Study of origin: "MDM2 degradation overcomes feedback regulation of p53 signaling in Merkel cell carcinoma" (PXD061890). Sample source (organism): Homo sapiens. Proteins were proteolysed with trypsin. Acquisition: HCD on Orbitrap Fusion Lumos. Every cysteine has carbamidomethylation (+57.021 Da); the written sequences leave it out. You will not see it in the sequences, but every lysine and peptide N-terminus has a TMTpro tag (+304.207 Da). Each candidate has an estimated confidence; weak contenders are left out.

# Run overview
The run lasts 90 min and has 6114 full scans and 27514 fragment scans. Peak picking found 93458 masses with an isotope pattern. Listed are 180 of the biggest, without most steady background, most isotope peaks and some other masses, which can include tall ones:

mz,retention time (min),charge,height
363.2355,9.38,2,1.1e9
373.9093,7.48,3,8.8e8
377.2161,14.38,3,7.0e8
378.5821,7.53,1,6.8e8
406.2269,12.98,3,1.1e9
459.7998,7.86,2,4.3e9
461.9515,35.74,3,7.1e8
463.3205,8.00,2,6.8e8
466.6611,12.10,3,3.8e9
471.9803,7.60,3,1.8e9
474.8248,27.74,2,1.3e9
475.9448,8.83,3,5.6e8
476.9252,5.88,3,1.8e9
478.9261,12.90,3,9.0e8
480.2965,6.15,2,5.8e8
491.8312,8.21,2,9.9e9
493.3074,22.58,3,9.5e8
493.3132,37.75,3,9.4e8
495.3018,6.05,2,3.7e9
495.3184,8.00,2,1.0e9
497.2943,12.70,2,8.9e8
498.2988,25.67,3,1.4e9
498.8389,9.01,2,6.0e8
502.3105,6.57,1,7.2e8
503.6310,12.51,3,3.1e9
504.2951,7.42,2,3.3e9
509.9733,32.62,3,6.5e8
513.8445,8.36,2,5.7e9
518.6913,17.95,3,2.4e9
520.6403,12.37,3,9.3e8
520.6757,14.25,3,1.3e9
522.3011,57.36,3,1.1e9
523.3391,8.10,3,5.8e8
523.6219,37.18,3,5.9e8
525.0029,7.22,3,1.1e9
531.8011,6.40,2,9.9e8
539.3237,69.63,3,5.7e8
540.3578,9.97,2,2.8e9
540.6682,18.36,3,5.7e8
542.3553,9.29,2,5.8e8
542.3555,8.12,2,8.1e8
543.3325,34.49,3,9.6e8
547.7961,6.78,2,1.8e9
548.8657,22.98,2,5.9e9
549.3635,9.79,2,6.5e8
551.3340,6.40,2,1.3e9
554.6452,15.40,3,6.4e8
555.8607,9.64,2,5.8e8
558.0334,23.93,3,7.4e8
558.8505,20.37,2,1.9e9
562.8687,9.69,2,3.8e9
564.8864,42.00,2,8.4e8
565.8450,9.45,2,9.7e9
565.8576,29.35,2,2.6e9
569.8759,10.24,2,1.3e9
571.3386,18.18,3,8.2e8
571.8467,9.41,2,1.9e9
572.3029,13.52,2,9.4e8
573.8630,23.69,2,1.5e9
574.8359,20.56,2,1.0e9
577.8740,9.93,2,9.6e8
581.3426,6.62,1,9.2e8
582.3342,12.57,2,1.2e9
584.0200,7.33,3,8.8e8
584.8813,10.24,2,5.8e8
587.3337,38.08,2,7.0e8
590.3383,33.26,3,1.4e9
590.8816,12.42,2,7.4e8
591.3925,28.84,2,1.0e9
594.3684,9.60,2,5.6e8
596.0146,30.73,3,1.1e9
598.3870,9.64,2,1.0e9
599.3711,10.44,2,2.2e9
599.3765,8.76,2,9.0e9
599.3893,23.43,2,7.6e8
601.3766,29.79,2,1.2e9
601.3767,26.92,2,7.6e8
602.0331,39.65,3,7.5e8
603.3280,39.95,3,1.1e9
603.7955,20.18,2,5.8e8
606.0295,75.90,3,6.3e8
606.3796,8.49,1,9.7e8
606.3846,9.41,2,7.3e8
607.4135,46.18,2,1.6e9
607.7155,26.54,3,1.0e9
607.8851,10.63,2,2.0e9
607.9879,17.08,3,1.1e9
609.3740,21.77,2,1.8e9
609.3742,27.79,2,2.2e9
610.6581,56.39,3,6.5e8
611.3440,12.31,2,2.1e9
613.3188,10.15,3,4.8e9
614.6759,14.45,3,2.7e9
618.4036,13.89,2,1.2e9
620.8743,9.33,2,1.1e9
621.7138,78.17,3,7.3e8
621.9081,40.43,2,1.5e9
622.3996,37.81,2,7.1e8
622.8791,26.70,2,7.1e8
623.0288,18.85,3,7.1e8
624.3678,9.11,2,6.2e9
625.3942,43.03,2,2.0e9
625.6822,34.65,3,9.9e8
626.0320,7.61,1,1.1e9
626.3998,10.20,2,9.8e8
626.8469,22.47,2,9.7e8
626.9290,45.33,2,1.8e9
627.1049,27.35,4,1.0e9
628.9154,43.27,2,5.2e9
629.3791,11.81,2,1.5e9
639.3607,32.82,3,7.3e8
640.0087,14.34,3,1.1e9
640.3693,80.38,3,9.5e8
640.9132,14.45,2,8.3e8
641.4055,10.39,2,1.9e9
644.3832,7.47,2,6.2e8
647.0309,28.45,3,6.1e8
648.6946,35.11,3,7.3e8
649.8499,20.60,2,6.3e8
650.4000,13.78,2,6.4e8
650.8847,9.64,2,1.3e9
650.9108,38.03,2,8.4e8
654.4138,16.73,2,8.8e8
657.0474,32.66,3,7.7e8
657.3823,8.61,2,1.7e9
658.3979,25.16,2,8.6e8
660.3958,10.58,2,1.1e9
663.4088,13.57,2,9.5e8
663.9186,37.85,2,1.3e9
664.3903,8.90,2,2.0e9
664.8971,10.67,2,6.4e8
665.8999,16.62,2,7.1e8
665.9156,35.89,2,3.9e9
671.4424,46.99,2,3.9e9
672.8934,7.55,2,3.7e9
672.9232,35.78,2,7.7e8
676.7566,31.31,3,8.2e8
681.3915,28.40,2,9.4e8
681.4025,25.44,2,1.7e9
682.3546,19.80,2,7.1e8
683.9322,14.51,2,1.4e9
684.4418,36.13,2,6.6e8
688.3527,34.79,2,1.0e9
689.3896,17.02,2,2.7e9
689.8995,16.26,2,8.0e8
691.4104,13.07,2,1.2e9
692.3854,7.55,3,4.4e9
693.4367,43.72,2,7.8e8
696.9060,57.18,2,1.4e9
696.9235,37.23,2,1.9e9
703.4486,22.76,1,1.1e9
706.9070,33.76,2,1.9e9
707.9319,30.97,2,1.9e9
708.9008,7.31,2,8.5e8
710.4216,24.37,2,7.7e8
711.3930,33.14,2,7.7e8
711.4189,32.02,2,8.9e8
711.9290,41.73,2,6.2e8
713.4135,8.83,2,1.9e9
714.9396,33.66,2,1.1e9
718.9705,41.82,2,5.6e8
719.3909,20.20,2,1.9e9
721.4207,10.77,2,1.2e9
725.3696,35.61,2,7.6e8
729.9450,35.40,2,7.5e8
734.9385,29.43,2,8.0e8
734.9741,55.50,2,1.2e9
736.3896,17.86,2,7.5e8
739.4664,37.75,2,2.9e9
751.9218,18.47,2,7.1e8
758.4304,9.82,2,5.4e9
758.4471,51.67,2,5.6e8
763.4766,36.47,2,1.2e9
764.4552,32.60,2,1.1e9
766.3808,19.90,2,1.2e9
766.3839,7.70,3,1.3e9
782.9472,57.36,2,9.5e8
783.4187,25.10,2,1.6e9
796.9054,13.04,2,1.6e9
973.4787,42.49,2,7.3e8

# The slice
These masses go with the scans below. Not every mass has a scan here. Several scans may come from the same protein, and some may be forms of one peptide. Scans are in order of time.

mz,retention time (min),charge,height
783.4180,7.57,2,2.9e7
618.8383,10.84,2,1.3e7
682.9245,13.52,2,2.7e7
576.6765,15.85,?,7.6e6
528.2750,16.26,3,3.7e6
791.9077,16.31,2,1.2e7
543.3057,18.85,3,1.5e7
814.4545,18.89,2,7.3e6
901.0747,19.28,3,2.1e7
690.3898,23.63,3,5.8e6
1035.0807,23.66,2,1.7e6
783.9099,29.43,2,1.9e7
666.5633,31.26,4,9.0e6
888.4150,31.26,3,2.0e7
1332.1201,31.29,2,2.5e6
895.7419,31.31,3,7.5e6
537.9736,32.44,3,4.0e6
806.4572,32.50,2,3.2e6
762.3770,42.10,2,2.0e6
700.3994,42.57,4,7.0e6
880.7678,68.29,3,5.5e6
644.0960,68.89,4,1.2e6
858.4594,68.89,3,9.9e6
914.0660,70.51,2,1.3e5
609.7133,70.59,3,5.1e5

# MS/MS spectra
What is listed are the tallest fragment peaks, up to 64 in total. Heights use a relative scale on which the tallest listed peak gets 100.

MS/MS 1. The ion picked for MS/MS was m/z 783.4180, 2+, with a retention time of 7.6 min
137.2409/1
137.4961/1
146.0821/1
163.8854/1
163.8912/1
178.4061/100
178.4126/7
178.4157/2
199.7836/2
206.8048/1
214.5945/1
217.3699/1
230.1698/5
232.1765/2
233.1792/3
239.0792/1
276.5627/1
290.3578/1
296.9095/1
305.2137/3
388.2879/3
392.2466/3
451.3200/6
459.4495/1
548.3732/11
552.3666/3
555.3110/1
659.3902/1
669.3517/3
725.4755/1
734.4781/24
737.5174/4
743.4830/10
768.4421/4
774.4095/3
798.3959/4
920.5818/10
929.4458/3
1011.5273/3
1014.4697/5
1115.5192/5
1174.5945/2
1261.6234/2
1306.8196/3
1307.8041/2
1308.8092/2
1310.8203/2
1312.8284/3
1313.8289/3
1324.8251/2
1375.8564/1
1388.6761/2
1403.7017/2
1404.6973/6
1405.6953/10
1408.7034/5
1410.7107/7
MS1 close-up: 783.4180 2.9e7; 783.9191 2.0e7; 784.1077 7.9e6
Labelled peaks:
451.3200	y1 +K
552.3666	y2 +T
768.4421	y4 +SE
1011.5273	y6 +NE
1174.5945	y7 +Y
392.2466	b1 +S
555.3110	b2 +Y
669.3517	b3 +N
798.3959	b4 +E
1014.4697	b6 +SE
1115.5192	b7 +T
774.4095	parent-H2O^2+
305.2137	intact tag
Best candidate: SYNESETK
Match confidence: 80%
Protein: Kinesin-1 heavy chain (KIF5B, P33176), if the peptide is right

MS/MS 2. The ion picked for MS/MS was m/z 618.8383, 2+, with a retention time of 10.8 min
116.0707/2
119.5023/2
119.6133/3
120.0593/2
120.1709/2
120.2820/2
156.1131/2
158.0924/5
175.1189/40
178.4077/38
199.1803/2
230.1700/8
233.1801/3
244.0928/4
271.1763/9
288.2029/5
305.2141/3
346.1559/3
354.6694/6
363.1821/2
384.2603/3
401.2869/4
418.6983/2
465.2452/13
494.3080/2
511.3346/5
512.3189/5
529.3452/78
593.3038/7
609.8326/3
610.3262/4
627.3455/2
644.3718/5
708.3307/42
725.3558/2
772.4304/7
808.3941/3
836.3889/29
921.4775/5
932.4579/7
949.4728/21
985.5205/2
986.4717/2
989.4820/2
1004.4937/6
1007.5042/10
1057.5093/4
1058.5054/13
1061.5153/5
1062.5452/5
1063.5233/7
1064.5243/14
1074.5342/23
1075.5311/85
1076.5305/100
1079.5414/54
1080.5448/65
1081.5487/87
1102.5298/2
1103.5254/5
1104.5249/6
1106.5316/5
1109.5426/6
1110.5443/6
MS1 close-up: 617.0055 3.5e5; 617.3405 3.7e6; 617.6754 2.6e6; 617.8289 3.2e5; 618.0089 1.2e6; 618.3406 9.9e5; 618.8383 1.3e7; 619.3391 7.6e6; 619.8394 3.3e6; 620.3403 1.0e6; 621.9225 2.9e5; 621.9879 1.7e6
Labelled peaks:
175.1189	y1 +R
288.2029	y2 +L
401.2869	y3 +L
529.3452	y4 +Q
644.3718	y5 +D
772.4304	y6 +Q
465.2452	b1 +C
593.3038	b2 +Q
708.3307	b3 +D
836.3889	b4 +Q
949.4728	b5 +L
158.0924	y1-NH3
271.1763	y2-NH3
384.2603	y3-NH3
511.3346	y4-H2O
512.3189	y4-NH3
627.3455	y5-NH3
808.3941	a4
921.4775	a5
609.8326	parent-H2O^2+
610.3262	parent-NH3^2+
305.2141	intact tag
Best candidate: CQDQLLR
Match confidence: 99%
Protein: Nuclear receptor-interacting protein 2 (NRIP2, Q9BQI9)

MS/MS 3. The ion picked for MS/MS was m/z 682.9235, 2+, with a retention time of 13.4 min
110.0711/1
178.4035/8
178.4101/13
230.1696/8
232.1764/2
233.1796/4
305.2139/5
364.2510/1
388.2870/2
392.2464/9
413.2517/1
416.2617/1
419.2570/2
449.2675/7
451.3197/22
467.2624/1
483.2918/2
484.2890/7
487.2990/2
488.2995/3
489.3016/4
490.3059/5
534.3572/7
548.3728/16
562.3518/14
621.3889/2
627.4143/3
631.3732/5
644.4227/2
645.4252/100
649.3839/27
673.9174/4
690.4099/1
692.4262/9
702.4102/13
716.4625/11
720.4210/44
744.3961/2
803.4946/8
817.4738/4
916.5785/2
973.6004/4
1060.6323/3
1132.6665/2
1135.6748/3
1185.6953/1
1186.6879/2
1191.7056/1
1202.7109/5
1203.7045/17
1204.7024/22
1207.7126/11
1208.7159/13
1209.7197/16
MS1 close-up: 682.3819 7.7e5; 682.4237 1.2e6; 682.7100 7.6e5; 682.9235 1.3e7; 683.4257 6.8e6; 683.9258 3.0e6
Labelled peaks:
451.3197	y1 +K
548.3728	y2 +P
645.4252	y3 +P
716.4625	y4 +A
803.4946	y5 +S
916.5785	y6 +L
973.6004	y7 +G
487.2990	y7^2+
392.2464	b1 +S
449.2675	b2 +G
562.3518	b3 +L
649.3839	b4 +S
720.4210	b5 +A
817.4738	b6 +P
627.4143	y3-H2O
631.3732	b4-H2O
702.4102	b5-H2O
364.2510	a1
534.3572	a3
621.3889	a4
692.4262	a5
673.9174	parent-H2O^2+
305.2139	intact tag
Best candidate: SGLSAPPK
Match confidence: 99%
Protein: Isoform 2 of NADH dehydrogenase [ubiquinone] flavoprotein 3, mitochondrial (NDUFV3, P56181-2)

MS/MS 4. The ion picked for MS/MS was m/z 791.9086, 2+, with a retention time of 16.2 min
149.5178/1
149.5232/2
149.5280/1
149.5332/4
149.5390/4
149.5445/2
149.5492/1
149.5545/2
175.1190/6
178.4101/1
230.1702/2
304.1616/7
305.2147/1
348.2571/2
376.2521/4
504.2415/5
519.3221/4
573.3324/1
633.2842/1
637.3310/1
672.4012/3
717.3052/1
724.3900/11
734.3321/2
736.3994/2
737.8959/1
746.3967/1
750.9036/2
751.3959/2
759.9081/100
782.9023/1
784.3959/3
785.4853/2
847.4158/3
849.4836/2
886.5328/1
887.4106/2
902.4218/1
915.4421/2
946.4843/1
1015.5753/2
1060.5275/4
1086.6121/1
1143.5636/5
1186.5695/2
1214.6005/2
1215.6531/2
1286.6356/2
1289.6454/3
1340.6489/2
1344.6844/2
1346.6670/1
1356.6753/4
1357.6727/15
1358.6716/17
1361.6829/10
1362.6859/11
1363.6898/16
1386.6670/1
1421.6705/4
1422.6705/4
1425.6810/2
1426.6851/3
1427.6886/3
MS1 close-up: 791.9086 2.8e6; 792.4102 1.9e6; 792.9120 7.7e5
Labelled peaks:
175.1190	y1 +R
304.1616	y2 +E
504.2415	y4 +AE
633.2842	y5 +E
734.3321	y6 +T
847.4158	y7 +L
946.4843	y8 +V
1060.5275	y9 +N
376.2521	b1 +A
637.3310	b3 +M[Oxidation]N
736.3994	b4 +V
849.4836	b5 +L
717.3052	y6-NH3
1143.5636	y10-CH4SO
573.3324	b3-CH4SO
672.4012	b4-CH4SO
785.4853	b5-CH4SO
886.5328	b6-CH4SO
1015.5753	b7-CH4SO
1086.6121	b8-CH4SO
1215.6531	b9-CH4SO
348.2571	a1
759.9081	parent-CH4SO^2+
782.9023	parent-H2O^2+
305.2147	intact tag
Best candidate: AM[Oxidation]NVLTEAEER
Match confidence: 90%
Protein: Structural maintenance of chromosomes protein 2 (SMC2, O95347)

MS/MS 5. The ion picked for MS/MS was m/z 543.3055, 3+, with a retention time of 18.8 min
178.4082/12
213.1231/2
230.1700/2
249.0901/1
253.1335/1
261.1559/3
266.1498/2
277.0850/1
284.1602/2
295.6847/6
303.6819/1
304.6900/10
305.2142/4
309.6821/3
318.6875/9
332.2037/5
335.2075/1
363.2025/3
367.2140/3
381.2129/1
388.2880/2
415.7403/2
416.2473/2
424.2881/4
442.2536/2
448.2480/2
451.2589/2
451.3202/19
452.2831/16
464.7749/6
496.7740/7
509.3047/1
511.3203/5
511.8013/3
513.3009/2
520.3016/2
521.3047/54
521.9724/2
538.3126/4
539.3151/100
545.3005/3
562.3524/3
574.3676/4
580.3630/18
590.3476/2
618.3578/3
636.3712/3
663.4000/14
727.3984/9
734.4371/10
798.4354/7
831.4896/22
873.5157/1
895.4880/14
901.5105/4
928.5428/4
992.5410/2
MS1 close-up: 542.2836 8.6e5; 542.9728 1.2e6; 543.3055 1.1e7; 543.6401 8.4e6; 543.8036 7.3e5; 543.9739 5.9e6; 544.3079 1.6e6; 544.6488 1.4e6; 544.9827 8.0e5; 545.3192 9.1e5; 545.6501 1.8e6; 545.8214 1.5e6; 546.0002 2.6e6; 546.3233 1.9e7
Labelled peaks:
451.3202	y1 +K
580.3630	y2 +E
727.3984	y3 +M[Oxidation]
798.4354	y4 +A
895.4880	y5 +P
448.2480	y5^2+
992.5410	y6 +P
496.7740	y6^2+
545.3005	y7^2+ +P
452.2831	b1 +F
539.3151	b2 +S
636.3712	b3 +P
901.5105	b6 +PPA
562.3524	y2-H2O
663.4000	y3-CH4SO
734.4371	y4-CH4SO
831.4896	y5-CH4SO
416.2473	y5-CH4SO^2+
928.5428	y6-CH4SO
464.7749	y6-CH4SO^2+
513.3009	y7-CH4SO^2+
521.3047	b2-H2O
618.3578	b3-H2O
424.2881	a1
511.3203	a2
873.5157	a6
521.9724	parent-CH4SO^3+
249.0901	int M[Oxidation]E-CO
266.1498	int PPA
277.0850	int M[Oxidation]E
363.2025	int PPPA
305.2142	intact tag
Best candidate: FSPPPAM[Oxidation]EK
Match confidence: 99%
Protein: Pseudouridine-5'-phosphatase (PUDP, Q08623)

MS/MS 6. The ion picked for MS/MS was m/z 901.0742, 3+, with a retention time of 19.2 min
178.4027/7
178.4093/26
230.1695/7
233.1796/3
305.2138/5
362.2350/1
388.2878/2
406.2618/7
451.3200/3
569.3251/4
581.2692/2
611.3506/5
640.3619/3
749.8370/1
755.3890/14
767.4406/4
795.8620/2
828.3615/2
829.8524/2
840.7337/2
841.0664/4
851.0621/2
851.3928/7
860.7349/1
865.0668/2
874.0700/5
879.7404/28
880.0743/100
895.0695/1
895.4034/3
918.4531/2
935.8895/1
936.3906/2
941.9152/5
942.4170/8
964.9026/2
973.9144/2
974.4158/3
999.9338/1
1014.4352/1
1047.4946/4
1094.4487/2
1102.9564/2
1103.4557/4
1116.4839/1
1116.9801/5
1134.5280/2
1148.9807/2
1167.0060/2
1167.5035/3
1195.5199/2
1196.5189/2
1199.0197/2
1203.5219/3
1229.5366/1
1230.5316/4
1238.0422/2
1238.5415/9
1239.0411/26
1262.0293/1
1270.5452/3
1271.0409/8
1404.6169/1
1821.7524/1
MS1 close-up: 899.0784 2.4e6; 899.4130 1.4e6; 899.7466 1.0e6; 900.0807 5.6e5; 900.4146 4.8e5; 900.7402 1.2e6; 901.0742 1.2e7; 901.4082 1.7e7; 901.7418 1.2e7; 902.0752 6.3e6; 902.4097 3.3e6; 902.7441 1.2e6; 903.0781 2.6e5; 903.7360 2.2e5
Labelled peaks:
451.3200	y1 +K
611.3506	y2 +C
767.4406	y4 +GV
973.9144	y13^2+
406.2618	b1 +T
569.3251	b2 +Y
640.3619	b3 +A
755.3890	b4 +D
918.4531	b5 +Y
1047.4946	b6 +E
1134.5280	b7 +S
1404.6169	y9-CH4SO
941.9152	y13-CH4SO^2+
964.9026	y13-H2O^2+
879.7404	parent-CH4SO^3+
895.0695	parent-H2O^3+
895.4034	parent-NH3^3+
305.2138	intact tag
942.4170	y13-CH4SO^2+ isotope
974.4158	y13^2+ isotope
Best candidate: TYADYESVNECM[Oxidation]EGVCK, carrying a sodium ion in place of a proton (+21.982 Da) at an undetermined site
Match confidence: 40%
Protein: Enhancer of rudimentary homolog (ERH, P84090), if the peptide is right

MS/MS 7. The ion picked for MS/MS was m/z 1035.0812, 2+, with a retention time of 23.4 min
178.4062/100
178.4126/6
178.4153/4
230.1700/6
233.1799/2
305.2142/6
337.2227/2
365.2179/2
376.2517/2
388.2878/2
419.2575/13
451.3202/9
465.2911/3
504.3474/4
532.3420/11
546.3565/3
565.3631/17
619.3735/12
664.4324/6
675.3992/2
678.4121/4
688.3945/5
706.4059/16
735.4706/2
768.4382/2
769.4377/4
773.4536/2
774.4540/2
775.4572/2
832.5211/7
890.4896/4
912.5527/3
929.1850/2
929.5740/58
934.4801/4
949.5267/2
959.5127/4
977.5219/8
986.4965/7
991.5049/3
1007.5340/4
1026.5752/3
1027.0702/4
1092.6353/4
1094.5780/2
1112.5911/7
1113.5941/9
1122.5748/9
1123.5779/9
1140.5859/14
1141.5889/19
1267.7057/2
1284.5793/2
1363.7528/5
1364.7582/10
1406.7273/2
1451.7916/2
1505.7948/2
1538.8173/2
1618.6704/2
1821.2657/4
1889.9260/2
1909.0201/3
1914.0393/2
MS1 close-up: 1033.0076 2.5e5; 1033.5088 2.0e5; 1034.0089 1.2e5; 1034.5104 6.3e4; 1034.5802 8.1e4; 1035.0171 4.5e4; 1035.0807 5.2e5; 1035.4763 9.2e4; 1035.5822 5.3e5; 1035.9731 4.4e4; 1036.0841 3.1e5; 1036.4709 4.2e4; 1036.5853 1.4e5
Labelled peaks:
451.3202	y1 +K
565.3631	y2 +N
664.4324	y3 +V
735.4706	y4 +A
832.5211	y5 +P
929.5740	y6 +P
1092.6353	y7 +Y
1363.7528	y10 +PSS
419.2575	b1 +N
532.3420	b2 +L
619.3735	b3 +S
706.4059	b4 +S
890.4896	b6 +PS
977.5219	b7 +S
1140.5859	b8 +Y
912.5527	y6-NH3
688.3945	b4-H2O
959.5127	b7-H2O
1122.5748	b8-H2O
504.3474	a2
678.4121	a4
949.5267	a7
1112.5911	a8
1026.5752	parent-NH3^2+
365.2179	int PPAV
305.2142	intact tag
1027.0702	parent-NH3^2+ isotope
1113.5941	a8 isotope
1123.5779	b8-H2O isotope
1141.5889	b8 isotope
Best candidate: NLSSPSSYPPAVNK
Match confidence: 99%
Protein: Isoform 2 of NADH dehydrogenase [ubiquinone] flavoprotein 3, mitochondrial (NDUFV3, P56181-2)

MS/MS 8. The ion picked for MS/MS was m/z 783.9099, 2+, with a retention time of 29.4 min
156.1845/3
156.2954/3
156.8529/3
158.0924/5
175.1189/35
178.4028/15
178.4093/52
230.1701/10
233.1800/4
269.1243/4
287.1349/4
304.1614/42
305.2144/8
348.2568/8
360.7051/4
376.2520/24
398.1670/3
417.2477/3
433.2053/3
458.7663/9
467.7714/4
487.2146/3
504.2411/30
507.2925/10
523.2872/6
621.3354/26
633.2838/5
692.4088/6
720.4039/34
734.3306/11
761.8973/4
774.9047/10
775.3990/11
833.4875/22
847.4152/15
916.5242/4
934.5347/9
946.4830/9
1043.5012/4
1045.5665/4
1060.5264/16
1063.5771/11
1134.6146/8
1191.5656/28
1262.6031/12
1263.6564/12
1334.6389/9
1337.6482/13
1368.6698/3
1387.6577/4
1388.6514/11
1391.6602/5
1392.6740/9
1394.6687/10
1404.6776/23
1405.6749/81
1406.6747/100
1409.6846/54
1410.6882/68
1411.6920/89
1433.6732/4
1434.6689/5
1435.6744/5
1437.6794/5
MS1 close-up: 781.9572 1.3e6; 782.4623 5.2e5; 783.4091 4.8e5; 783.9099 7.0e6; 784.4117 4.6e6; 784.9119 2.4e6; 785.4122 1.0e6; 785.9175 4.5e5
Against scan 4, this peptide measures about 16.00 Da lighter. The peaks in common include that scan's y1, y2, y4, y5, y6, y7, y8 and y9. Shifted by that mass: that scan's b3 to 621.3354, b4 to 720.4039, b5 to 833.4875.
Labelled peaks:
175.1189	y1 +R
304.1614	y2 +E
433.2053	y3 +E
504.2411	y4 +A
633.2838	y5 +E
734.3306	y6 +T
847.4152	y7 +L
946.4830	y8 +V
1060.5264	y9 +N
1191.5656	y10 +M
376.2520	b1 +A
507.2925	b2 +M
621.3354	b3 +N
720.4039	b4 +V
833.4875	b5 +L
934.5347	b6 +T
1063.5771	b7 +E
1134.6146	b8 +A
1263.6564	b9 +E
158.0924	y1-NH3
287.1349	y2-NH3
487.2146	y4-NH3
1043.5012	y9-NH3
916.5242	b6-H2O
1045.5665	b7-H2O
348.2568	a1
692.4088	a4
774.9047	parent-H2O^2+
775.3990	parent-NH3^2+
305.2144	intact tag
Best candidate: AMNVLTEAEER
Match confidence: 99%
Protein: Structural maintenance of chromosomes protein 2 (SMC2, O95347)

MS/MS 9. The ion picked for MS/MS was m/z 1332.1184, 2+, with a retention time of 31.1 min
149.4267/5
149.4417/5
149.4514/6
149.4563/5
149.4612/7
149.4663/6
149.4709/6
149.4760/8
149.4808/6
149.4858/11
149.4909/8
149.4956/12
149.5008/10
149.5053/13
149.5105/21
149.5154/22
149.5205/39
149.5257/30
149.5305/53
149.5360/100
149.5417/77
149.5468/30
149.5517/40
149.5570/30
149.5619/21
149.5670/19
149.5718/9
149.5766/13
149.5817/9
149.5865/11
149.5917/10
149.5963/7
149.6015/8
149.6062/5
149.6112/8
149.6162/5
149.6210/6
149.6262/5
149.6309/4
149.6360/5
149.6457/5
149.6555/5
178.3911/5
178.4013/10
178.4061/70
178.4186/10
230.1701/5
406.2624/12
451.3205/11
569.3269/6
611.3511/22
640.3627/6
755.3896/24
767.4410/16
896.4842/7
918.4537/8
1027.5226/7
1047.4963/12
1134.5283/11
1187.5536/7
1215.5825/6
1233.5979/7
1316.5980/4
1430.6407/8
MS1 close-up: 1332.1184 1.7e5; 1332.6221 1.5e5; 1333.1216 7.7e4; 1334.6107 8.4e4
Labelled peaks:
451.3205	y1 +K
611.3511	y2 +C
767.4410	y4 +GV
896.4842	y5 +E
1027.5226	y6 +M
1187.5536	y7 +C
1316.5980	y8 +E
1430.6407	y9 +N
406.2624	b1 +T
569.3269	b2 +Y
640.3627	b3 +A
755.3896	b4 +D
918.4537	b5 +Y
1047.4963	b6 +E
1134.5283	b7 +S
1233.5979	b8 +V
1215.5825	b8-H2O
Best candidate: TYADYESVNECMEGVCK
Match confidence: 99%
Protein: Enhancer of rudimentary homolog (ERH, P84090)

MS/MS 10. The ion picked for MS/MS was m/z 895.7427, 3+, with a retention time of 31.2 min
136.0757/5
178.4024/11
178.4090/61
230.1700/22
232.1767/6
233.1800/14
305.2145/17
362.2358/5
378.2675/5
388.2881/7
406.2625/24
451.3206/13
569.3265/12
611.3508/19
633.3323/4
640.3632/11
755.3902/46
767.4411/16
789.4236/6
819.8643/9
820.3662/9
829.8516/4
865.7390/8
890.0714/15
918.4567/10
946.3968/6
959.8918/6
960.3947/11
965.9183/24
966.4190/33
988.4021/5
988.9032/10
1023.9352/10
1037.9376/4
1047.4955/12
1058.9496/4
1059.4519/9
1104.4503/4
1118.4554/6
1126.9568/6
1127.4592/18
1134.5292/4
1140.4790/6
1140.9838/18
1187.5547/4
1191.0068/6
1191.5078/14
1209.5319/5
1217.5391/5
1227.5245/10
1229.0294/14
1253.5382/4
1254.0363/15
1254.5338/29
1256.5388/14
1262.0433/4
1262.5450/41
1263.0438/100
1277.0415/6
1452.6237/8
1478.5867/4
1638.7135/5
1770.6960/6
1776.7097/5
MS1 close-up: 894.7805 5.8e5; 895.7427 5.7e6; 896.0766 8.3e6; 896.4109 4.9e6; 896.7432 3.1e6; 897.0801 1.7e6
Compared with scan 9, the neutral mass is about 21.98 Da heavier. Shared peaks include that scan's b3, b4, b5, b6, b7, y1, y2 and y4. Moved by the same mass: scan 9's y7 to 1209.5319, y9 to 1452.6237.
Labelled peaks:
451.3206	y1 +K
611.3508	y2 +C
767.4411	y4 +GV
1209.5319	y7 +CME[Cation:Na]
1452.6237	y9 +NE
1638.7135	y11 +SV
819.8643	y11^2+
965.9183	y13^2+ +YE
1058.9496	y15^2+ +AD
1140.4790	y16^2+ +Y
406.2625	b1 +T
569.3265	b2 +Y
640.3632	b3 +A
755.3902	b4 +D
918.4567	b5 +Y
1047.4955	b6 +E
1134.5292	b7 +S
378.2675	a1
890.0714	parent-NH3^3+
136.0757	Y immonium
305.2145	intact tag
820.3662	y11^2+ isotope
966.4190	y13^2+ isotope
1059.4519	y15^2+ isotope
Best candidate: TYADYESVNECMEGVCK plus a sodium ion in place of a proton (+21.982 Da), site not determined
Match confidence: 90%
Protein: Enhancer of rudimentary homolog (ERH, P84090)

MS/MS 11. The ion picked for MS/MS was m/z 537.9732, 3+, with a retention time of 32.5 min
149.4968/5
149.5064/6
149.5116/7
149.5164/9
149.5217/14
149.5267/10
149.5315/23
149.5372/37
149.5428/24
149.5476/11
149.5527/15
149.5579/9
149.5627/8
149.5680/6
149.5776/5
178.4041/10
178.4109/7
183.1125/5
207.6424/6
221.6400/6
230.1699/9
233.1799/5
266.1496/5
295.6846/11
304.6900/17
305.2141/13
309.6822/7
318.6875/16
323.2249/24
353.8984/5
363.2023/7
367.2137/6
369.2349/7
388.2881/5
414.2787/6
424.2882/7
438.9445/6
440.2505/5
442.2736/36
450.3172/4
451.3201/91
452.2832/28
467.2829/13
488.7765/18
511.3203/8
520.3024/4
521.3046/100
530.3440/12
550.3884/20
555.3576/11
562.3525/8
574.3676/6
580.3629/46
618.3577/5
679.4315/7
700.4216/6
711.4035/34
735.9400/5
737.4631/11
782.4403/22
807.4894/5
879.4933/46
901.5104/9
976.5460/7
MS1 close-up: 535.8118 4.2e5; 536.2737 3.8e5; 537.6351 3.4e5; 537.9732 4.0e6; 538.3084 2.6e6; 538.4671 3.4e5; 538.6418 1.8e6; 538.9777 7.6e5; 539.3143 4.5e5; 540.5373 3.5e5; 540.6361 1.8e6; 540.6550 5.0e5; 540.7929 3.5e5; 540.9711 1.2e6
Against scan 5, this peptide measures about 16.00 Da lighter. Shared peaks include that scan's b1, b6, y1 and y2. Shifted by that mass, divided by the ion's charge: scan 5's y3 to 711.4035, y4 to 782.4403, y5 to 879.4933, y5^2+ to 440.2505, y6 to 976.5460.
Labelled peaks:
451.3201	y1 +K
580.3629	y2 +E
711.4035	y3 +M
782.4403	y4 +A
879.4933	y5 +P
440.2505	y5^2+
976.5460	y6 +P
488.7765	y6^2+
452.2832	b1 +F
901.5104	b6
562.3525	y2-H2O
521.3046	b2-H2O
618.3577	b3-H2O
424.2882	a1
511.3203	a2
266.1496	int PPA
363.2023	int PPPA
305.2141	intact tag
Best candidate: FSPPPAMEK
Match confidence: 99%
Protein: Pseudouridine-5'-phosphatase (PUDP, Q08623)

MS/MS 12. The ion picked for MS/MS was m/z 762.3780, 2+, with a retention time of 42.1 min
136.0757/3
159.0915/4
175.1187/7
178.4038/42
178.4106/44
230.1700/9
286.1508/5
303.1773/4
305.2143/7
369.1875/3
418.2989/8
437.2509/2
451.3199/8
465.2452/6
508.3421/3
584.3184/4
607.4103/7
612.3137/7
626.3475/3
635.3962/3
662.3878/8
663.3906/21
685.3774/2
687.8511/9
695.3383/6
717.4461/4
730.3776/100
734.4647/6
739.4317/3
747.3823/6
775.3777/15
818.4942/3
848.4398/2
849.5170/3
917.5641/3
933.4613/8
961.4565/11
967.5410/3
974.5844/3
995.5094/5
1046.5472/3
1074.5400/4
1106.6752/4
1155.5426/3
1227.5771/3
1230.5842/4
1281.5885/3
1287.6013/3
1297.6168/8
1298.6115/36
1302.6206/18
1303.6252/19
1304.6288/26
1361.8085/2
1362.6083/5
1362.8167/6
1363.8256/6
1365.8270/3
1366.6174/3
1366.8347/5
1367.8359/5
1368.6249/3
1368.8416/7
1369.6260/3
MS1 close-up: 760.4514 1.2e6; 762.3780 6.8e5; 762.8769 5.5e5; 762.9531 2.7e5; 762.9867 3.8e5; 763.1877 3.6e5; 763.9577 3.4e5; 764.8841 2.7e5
Labelled peaks:
175.1187	y1 +R
303.1773	y2 +Q
465.2452	b1 +C
612.3137	b2 +F
775.3777	b3 +Y
961.4565	b4 +W
1074.5400	b5 +L
286.1508	y2-NH3
685.3774	y5-CH4SO
848.4398	y6-CH4SO
995.5094	y7-CH4SO
437.2509	a1
584.3184	a2
747.3823	a3
933.4613	a4
1046.5472	a5
730.3776	parent-CH4SO^2+
136.0757	Y immonium
159.0915	W immonium
305.2143	intact tag
Best candidate: CFYWLM[Oxidation]QR
Match confidence: 90%
Protein: Actin-related protein 8 (ACTR8, Q9H981)

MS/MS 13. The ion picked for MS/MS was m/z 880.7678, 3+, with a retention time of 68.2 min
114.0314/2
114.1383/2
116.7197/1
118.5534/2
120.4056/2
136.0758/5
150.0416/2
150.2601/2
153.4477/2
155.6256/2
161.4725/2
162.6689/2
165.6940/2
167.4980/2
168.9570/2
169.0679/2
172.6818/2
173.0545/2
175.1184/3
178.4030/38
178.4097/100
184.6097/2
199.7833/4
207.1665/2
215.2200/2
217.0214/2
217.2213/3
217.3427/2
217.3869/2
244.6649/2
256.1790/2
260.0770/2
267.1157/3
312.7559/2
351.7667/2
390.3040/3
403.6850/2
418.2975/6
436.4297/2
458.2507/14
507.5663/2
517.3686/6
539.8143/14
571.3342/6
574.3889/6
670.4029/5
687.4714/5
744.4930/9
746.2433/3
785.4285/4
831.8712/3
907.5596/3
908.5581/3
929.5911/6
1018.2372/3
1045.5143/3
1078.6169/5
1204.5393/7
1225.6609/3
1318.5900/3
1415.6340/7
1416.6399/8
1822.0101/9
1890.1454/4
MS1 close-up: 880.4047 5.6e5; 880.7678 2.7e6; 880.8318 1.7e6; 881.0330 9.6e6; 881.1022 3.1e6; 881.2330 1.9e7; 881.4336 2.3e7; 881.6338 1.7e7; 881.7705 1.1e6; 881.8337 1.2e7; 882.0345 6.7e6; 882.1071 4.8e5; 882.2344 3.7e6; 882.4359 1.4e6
Labelled peaks:
175.1184	y1 +R
458.2507	y3 +PW
571.3342	y4 +L
670.4029	y5 +V
785.4285	y6 +D
1204.5393	y10
1318.5900	y11 +N
1415.6340	y12 +P
418.2975	b1 +I
517.3686	b2 +V
574.3889	b3 +G
687.4714	b4 +I
744.4930	b5 +G
907.5596	b6 +Y
1078.6169	b8 +NG
1225.6609	b9 +M[Oxidation]
390.3040	a1
136.0758	Y immonium
908.5581	b6 isotope
1416.6399	y12 isotope
Best candidate: IVGIGYNGM[Oxidation]PNGCSDDVLPWR
Match confidence: 99%
Protein: Deoxycytidylate deaminase (DCTD, P32321)

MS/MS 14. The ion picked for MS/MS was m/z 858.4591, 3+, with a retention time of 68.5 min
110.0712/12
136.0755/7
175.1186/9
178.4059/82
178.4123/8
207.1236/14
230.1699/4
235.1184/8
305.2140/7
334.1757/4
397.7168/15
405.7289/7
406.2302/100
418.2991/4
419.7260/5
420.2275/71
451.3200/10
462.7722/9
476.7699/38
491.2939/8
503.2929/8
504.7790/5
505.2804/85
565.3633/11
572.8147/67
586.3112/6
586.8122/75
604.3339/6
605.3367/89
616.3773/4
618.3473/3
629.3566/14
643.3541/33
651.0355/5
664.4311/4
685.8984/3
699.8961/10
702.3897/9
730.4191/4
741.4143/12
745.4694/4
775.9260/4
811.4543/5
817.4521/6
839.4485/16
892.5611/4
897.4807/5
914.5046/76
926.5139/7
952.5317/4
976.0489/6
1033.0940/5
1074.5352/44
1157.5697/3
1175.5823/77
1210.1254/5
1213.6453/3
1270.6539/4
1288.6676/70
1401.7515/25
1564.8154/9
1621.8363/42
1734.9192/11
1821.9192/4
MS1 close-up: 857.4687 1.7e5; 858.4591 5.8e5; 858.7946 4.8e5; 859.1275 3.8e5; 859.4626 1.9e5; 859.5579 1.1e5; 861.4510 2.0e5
Labelled peaks:
175.1186	y1 +R
503.2929	y5
616.3773	y6 +L
730.4191	y7 +N
817.4521	y8 +S
914.5046	y9 +P
1074.5352	y10 +C
1175.5823	y11 +T
1288.6676	y12 +L
1401.7515	y13 +I
1564.8154	y14 +Y
1621.8363	y15 +G
1734.9192	y16 +L
491.2939	b1 +W
605.3367	b2 +N
702.3897	b3 +P
839.4485	b4 +H
420.2275	b4^2+
952.5317	b5 +L
476.7699	b5^2+
505.2804	b6^2+ +G
586.8122	b7^2+ +Y
643.3541	b8^2+ +I
699.8961	b9^2+ +L
897.4807	y9-NH3
1157.5697	y11-H2O
1270.6539	y12-H2O
741.4143	b10-H2O^2+
811.4543	a4
207.1236	int PH-CO
235.1184	int PH
334.1757	int LGY
110.0712	H immonium
136.0755	Y immonium
305.2140	intact tag
Best candidate: WNPHLGYILTCPSNLGTGLR
Match confidence: 99%
Protein: Creatine kinase B-type (CKB, P12277)

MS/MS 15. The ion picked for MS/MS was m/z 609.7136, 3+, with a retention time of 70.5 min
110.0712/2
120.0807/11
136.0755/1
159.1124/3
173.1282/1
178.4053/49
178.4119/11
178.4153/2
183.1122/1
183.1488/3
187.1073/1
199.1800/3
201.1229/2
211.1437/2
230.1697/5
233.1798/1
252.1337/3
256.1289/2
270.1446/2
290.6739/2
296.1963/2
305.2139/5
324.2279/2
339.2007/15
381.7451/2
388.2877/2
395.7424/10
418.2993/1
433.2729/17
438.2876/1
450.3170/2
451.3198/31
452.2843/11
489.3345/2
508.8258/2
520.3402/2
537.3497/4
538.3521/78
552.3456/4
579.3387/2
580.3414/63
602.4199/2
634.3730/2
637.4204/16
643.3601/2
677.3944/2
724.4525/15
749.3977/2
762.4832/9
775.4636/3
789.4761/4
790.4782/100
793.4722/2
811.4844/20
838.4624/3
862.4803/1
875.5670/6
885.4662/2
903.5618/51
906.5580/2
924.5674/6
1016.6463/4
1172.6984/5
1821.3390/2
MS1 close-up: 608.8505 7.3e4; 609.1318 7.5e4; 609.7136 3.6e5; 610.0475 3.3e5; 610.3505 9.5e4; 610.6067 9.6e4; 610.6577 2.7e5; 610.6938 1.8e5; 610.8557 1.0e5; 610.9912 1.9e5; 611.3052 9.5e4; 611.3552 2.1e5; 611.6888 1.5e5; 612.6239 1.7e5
Labelled peaks:
451.3198	y1 +K
538.3521	y2 +S
637.4204	y3 +V
724.4525	y4 +S
811.4844	y5 +S
924.5674	y6 +I
433.2729	b1 +Q
580.3414	b2 +F
677.3944	b3 +P
790.4782	b4 +L
903.5618	b5 +I
1016.6463	b6 +I
520.3402	y2-H2O
793.4722	y5-H2O
906.5580	y6-H2O
1172.6984	b8-H2O
552.3456	a2
762.4832	a4
875.5670	a5
159.1124	int SV-CO
173.1282	int IS-CO
183.1122	int IS-H2O
183.1488	int PL-CO
187.1073	int SV
201.1229	int IS
211.1437	int PL
324.2279	int PLI
120.0807	F immonium
305.2139	intact tag
Best candidate: QFPLIISSVSK
Match confidence: 99%
Protein: U6 snRNA (guanine-N(2))-methyltransferase THUMPD2 (THUMPD2, Q9BTF0)

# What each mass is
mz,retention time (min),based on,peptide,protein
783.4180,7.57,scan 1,SYNESETK (uncertain),"KIF5B, if the peptide is right"
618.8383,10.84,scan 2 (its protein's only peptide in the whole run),CQDQLLR,NRIP2 (rests on one peptide)
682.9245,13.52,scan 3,SGLSAPPK,NDUFV3
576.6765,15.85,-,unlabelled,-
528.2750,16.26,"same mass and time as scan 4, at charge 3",AM[Oxidation]NVLTEAEER,SMC2
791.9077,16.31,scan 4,AM[Oxidation]NVLTEAEER,SMC2
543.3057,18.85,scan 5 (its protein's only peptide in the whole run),FSPPPAM[Oxidation]EK,PUDP (rests on one peptide)
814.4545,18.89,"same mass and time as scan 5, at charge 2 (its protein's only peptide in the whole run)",FSPPPAM[Oxidation]EK,PUDP (rests on one peptide)
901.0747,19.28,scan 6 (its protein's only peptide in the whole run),TYADYESVNECM[Oxidation]EGVCK with a sodium ion in place of a proton (+21.982 Da); the site is not settled (only a guess),"ERH, if the peptide is right (rests on one peptide)"
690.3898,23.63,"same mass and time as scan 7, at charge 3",NLSSPSSYPPAVNK,NDUFV3
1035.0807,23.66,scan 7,NLSSPSSYPPAVNK,NDUFV3
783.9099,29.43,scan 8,AMNVLTEAEER,SMC2
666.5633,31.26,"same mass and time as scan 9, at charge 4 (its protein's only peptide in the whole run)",TYADYESVNECMEGVCK,ERH (rests on one peptide)
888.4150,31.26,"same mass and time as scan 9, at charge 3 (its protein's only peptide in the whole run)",TYADYESVNECMEGVCK,ERH (rests on one peptide)
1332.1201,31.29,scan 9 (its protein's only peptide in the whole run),TYADYESVNECMEGVCK,ERH (rests on one peptide)
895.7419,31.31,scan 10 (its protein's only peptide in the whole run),TYADYESVNECMEGVCK with a sodium ion in place of a proton (+21.982 Da) (unlocalised),ERH (rests on one peptide)
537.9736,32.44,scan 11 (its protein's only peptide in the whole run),FSPPPAMEK,PUDP (rests on one peptide)
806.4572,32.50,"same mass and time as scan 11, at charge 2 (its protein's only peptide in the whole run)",FSPPPAMEK,PUDP (rests on one peptide)
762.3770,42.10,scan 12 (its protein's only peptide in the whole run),CFYWLM[Oxidation]QR,ACTR8 (rests on one peptide)
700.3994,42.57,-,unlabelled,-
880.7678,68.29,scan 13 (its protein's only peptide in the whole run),IVGIGYNGM[Oxidation]PNGCSDDVLPWR,DCTD (rests on one peptide)
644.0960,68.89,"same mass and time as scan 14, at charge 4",WNPHLGYILTCPSNLGTGLR,CKB
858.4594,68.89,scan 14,WNPHLGYILTCPSNLGTGLR,CKB
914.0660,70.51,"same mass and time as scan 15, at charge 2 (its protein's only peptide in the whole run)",QFPLIISSVSK,THUMPD2 (rests on one peptide)
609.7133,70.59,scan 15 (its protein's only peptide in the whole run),QFPLIISSVSK,THUMPD2 (rests on one peptide)

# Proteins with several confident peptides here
- Scans 3 and 7: 2 peptides of Isoform 2 of NADH dehydrogenase [ubiquinone] flavoprotein 3, mitochondrial (NDUFV3, P56181-2). These scans cover residues 79-92 and 297-304 of its 473 residues.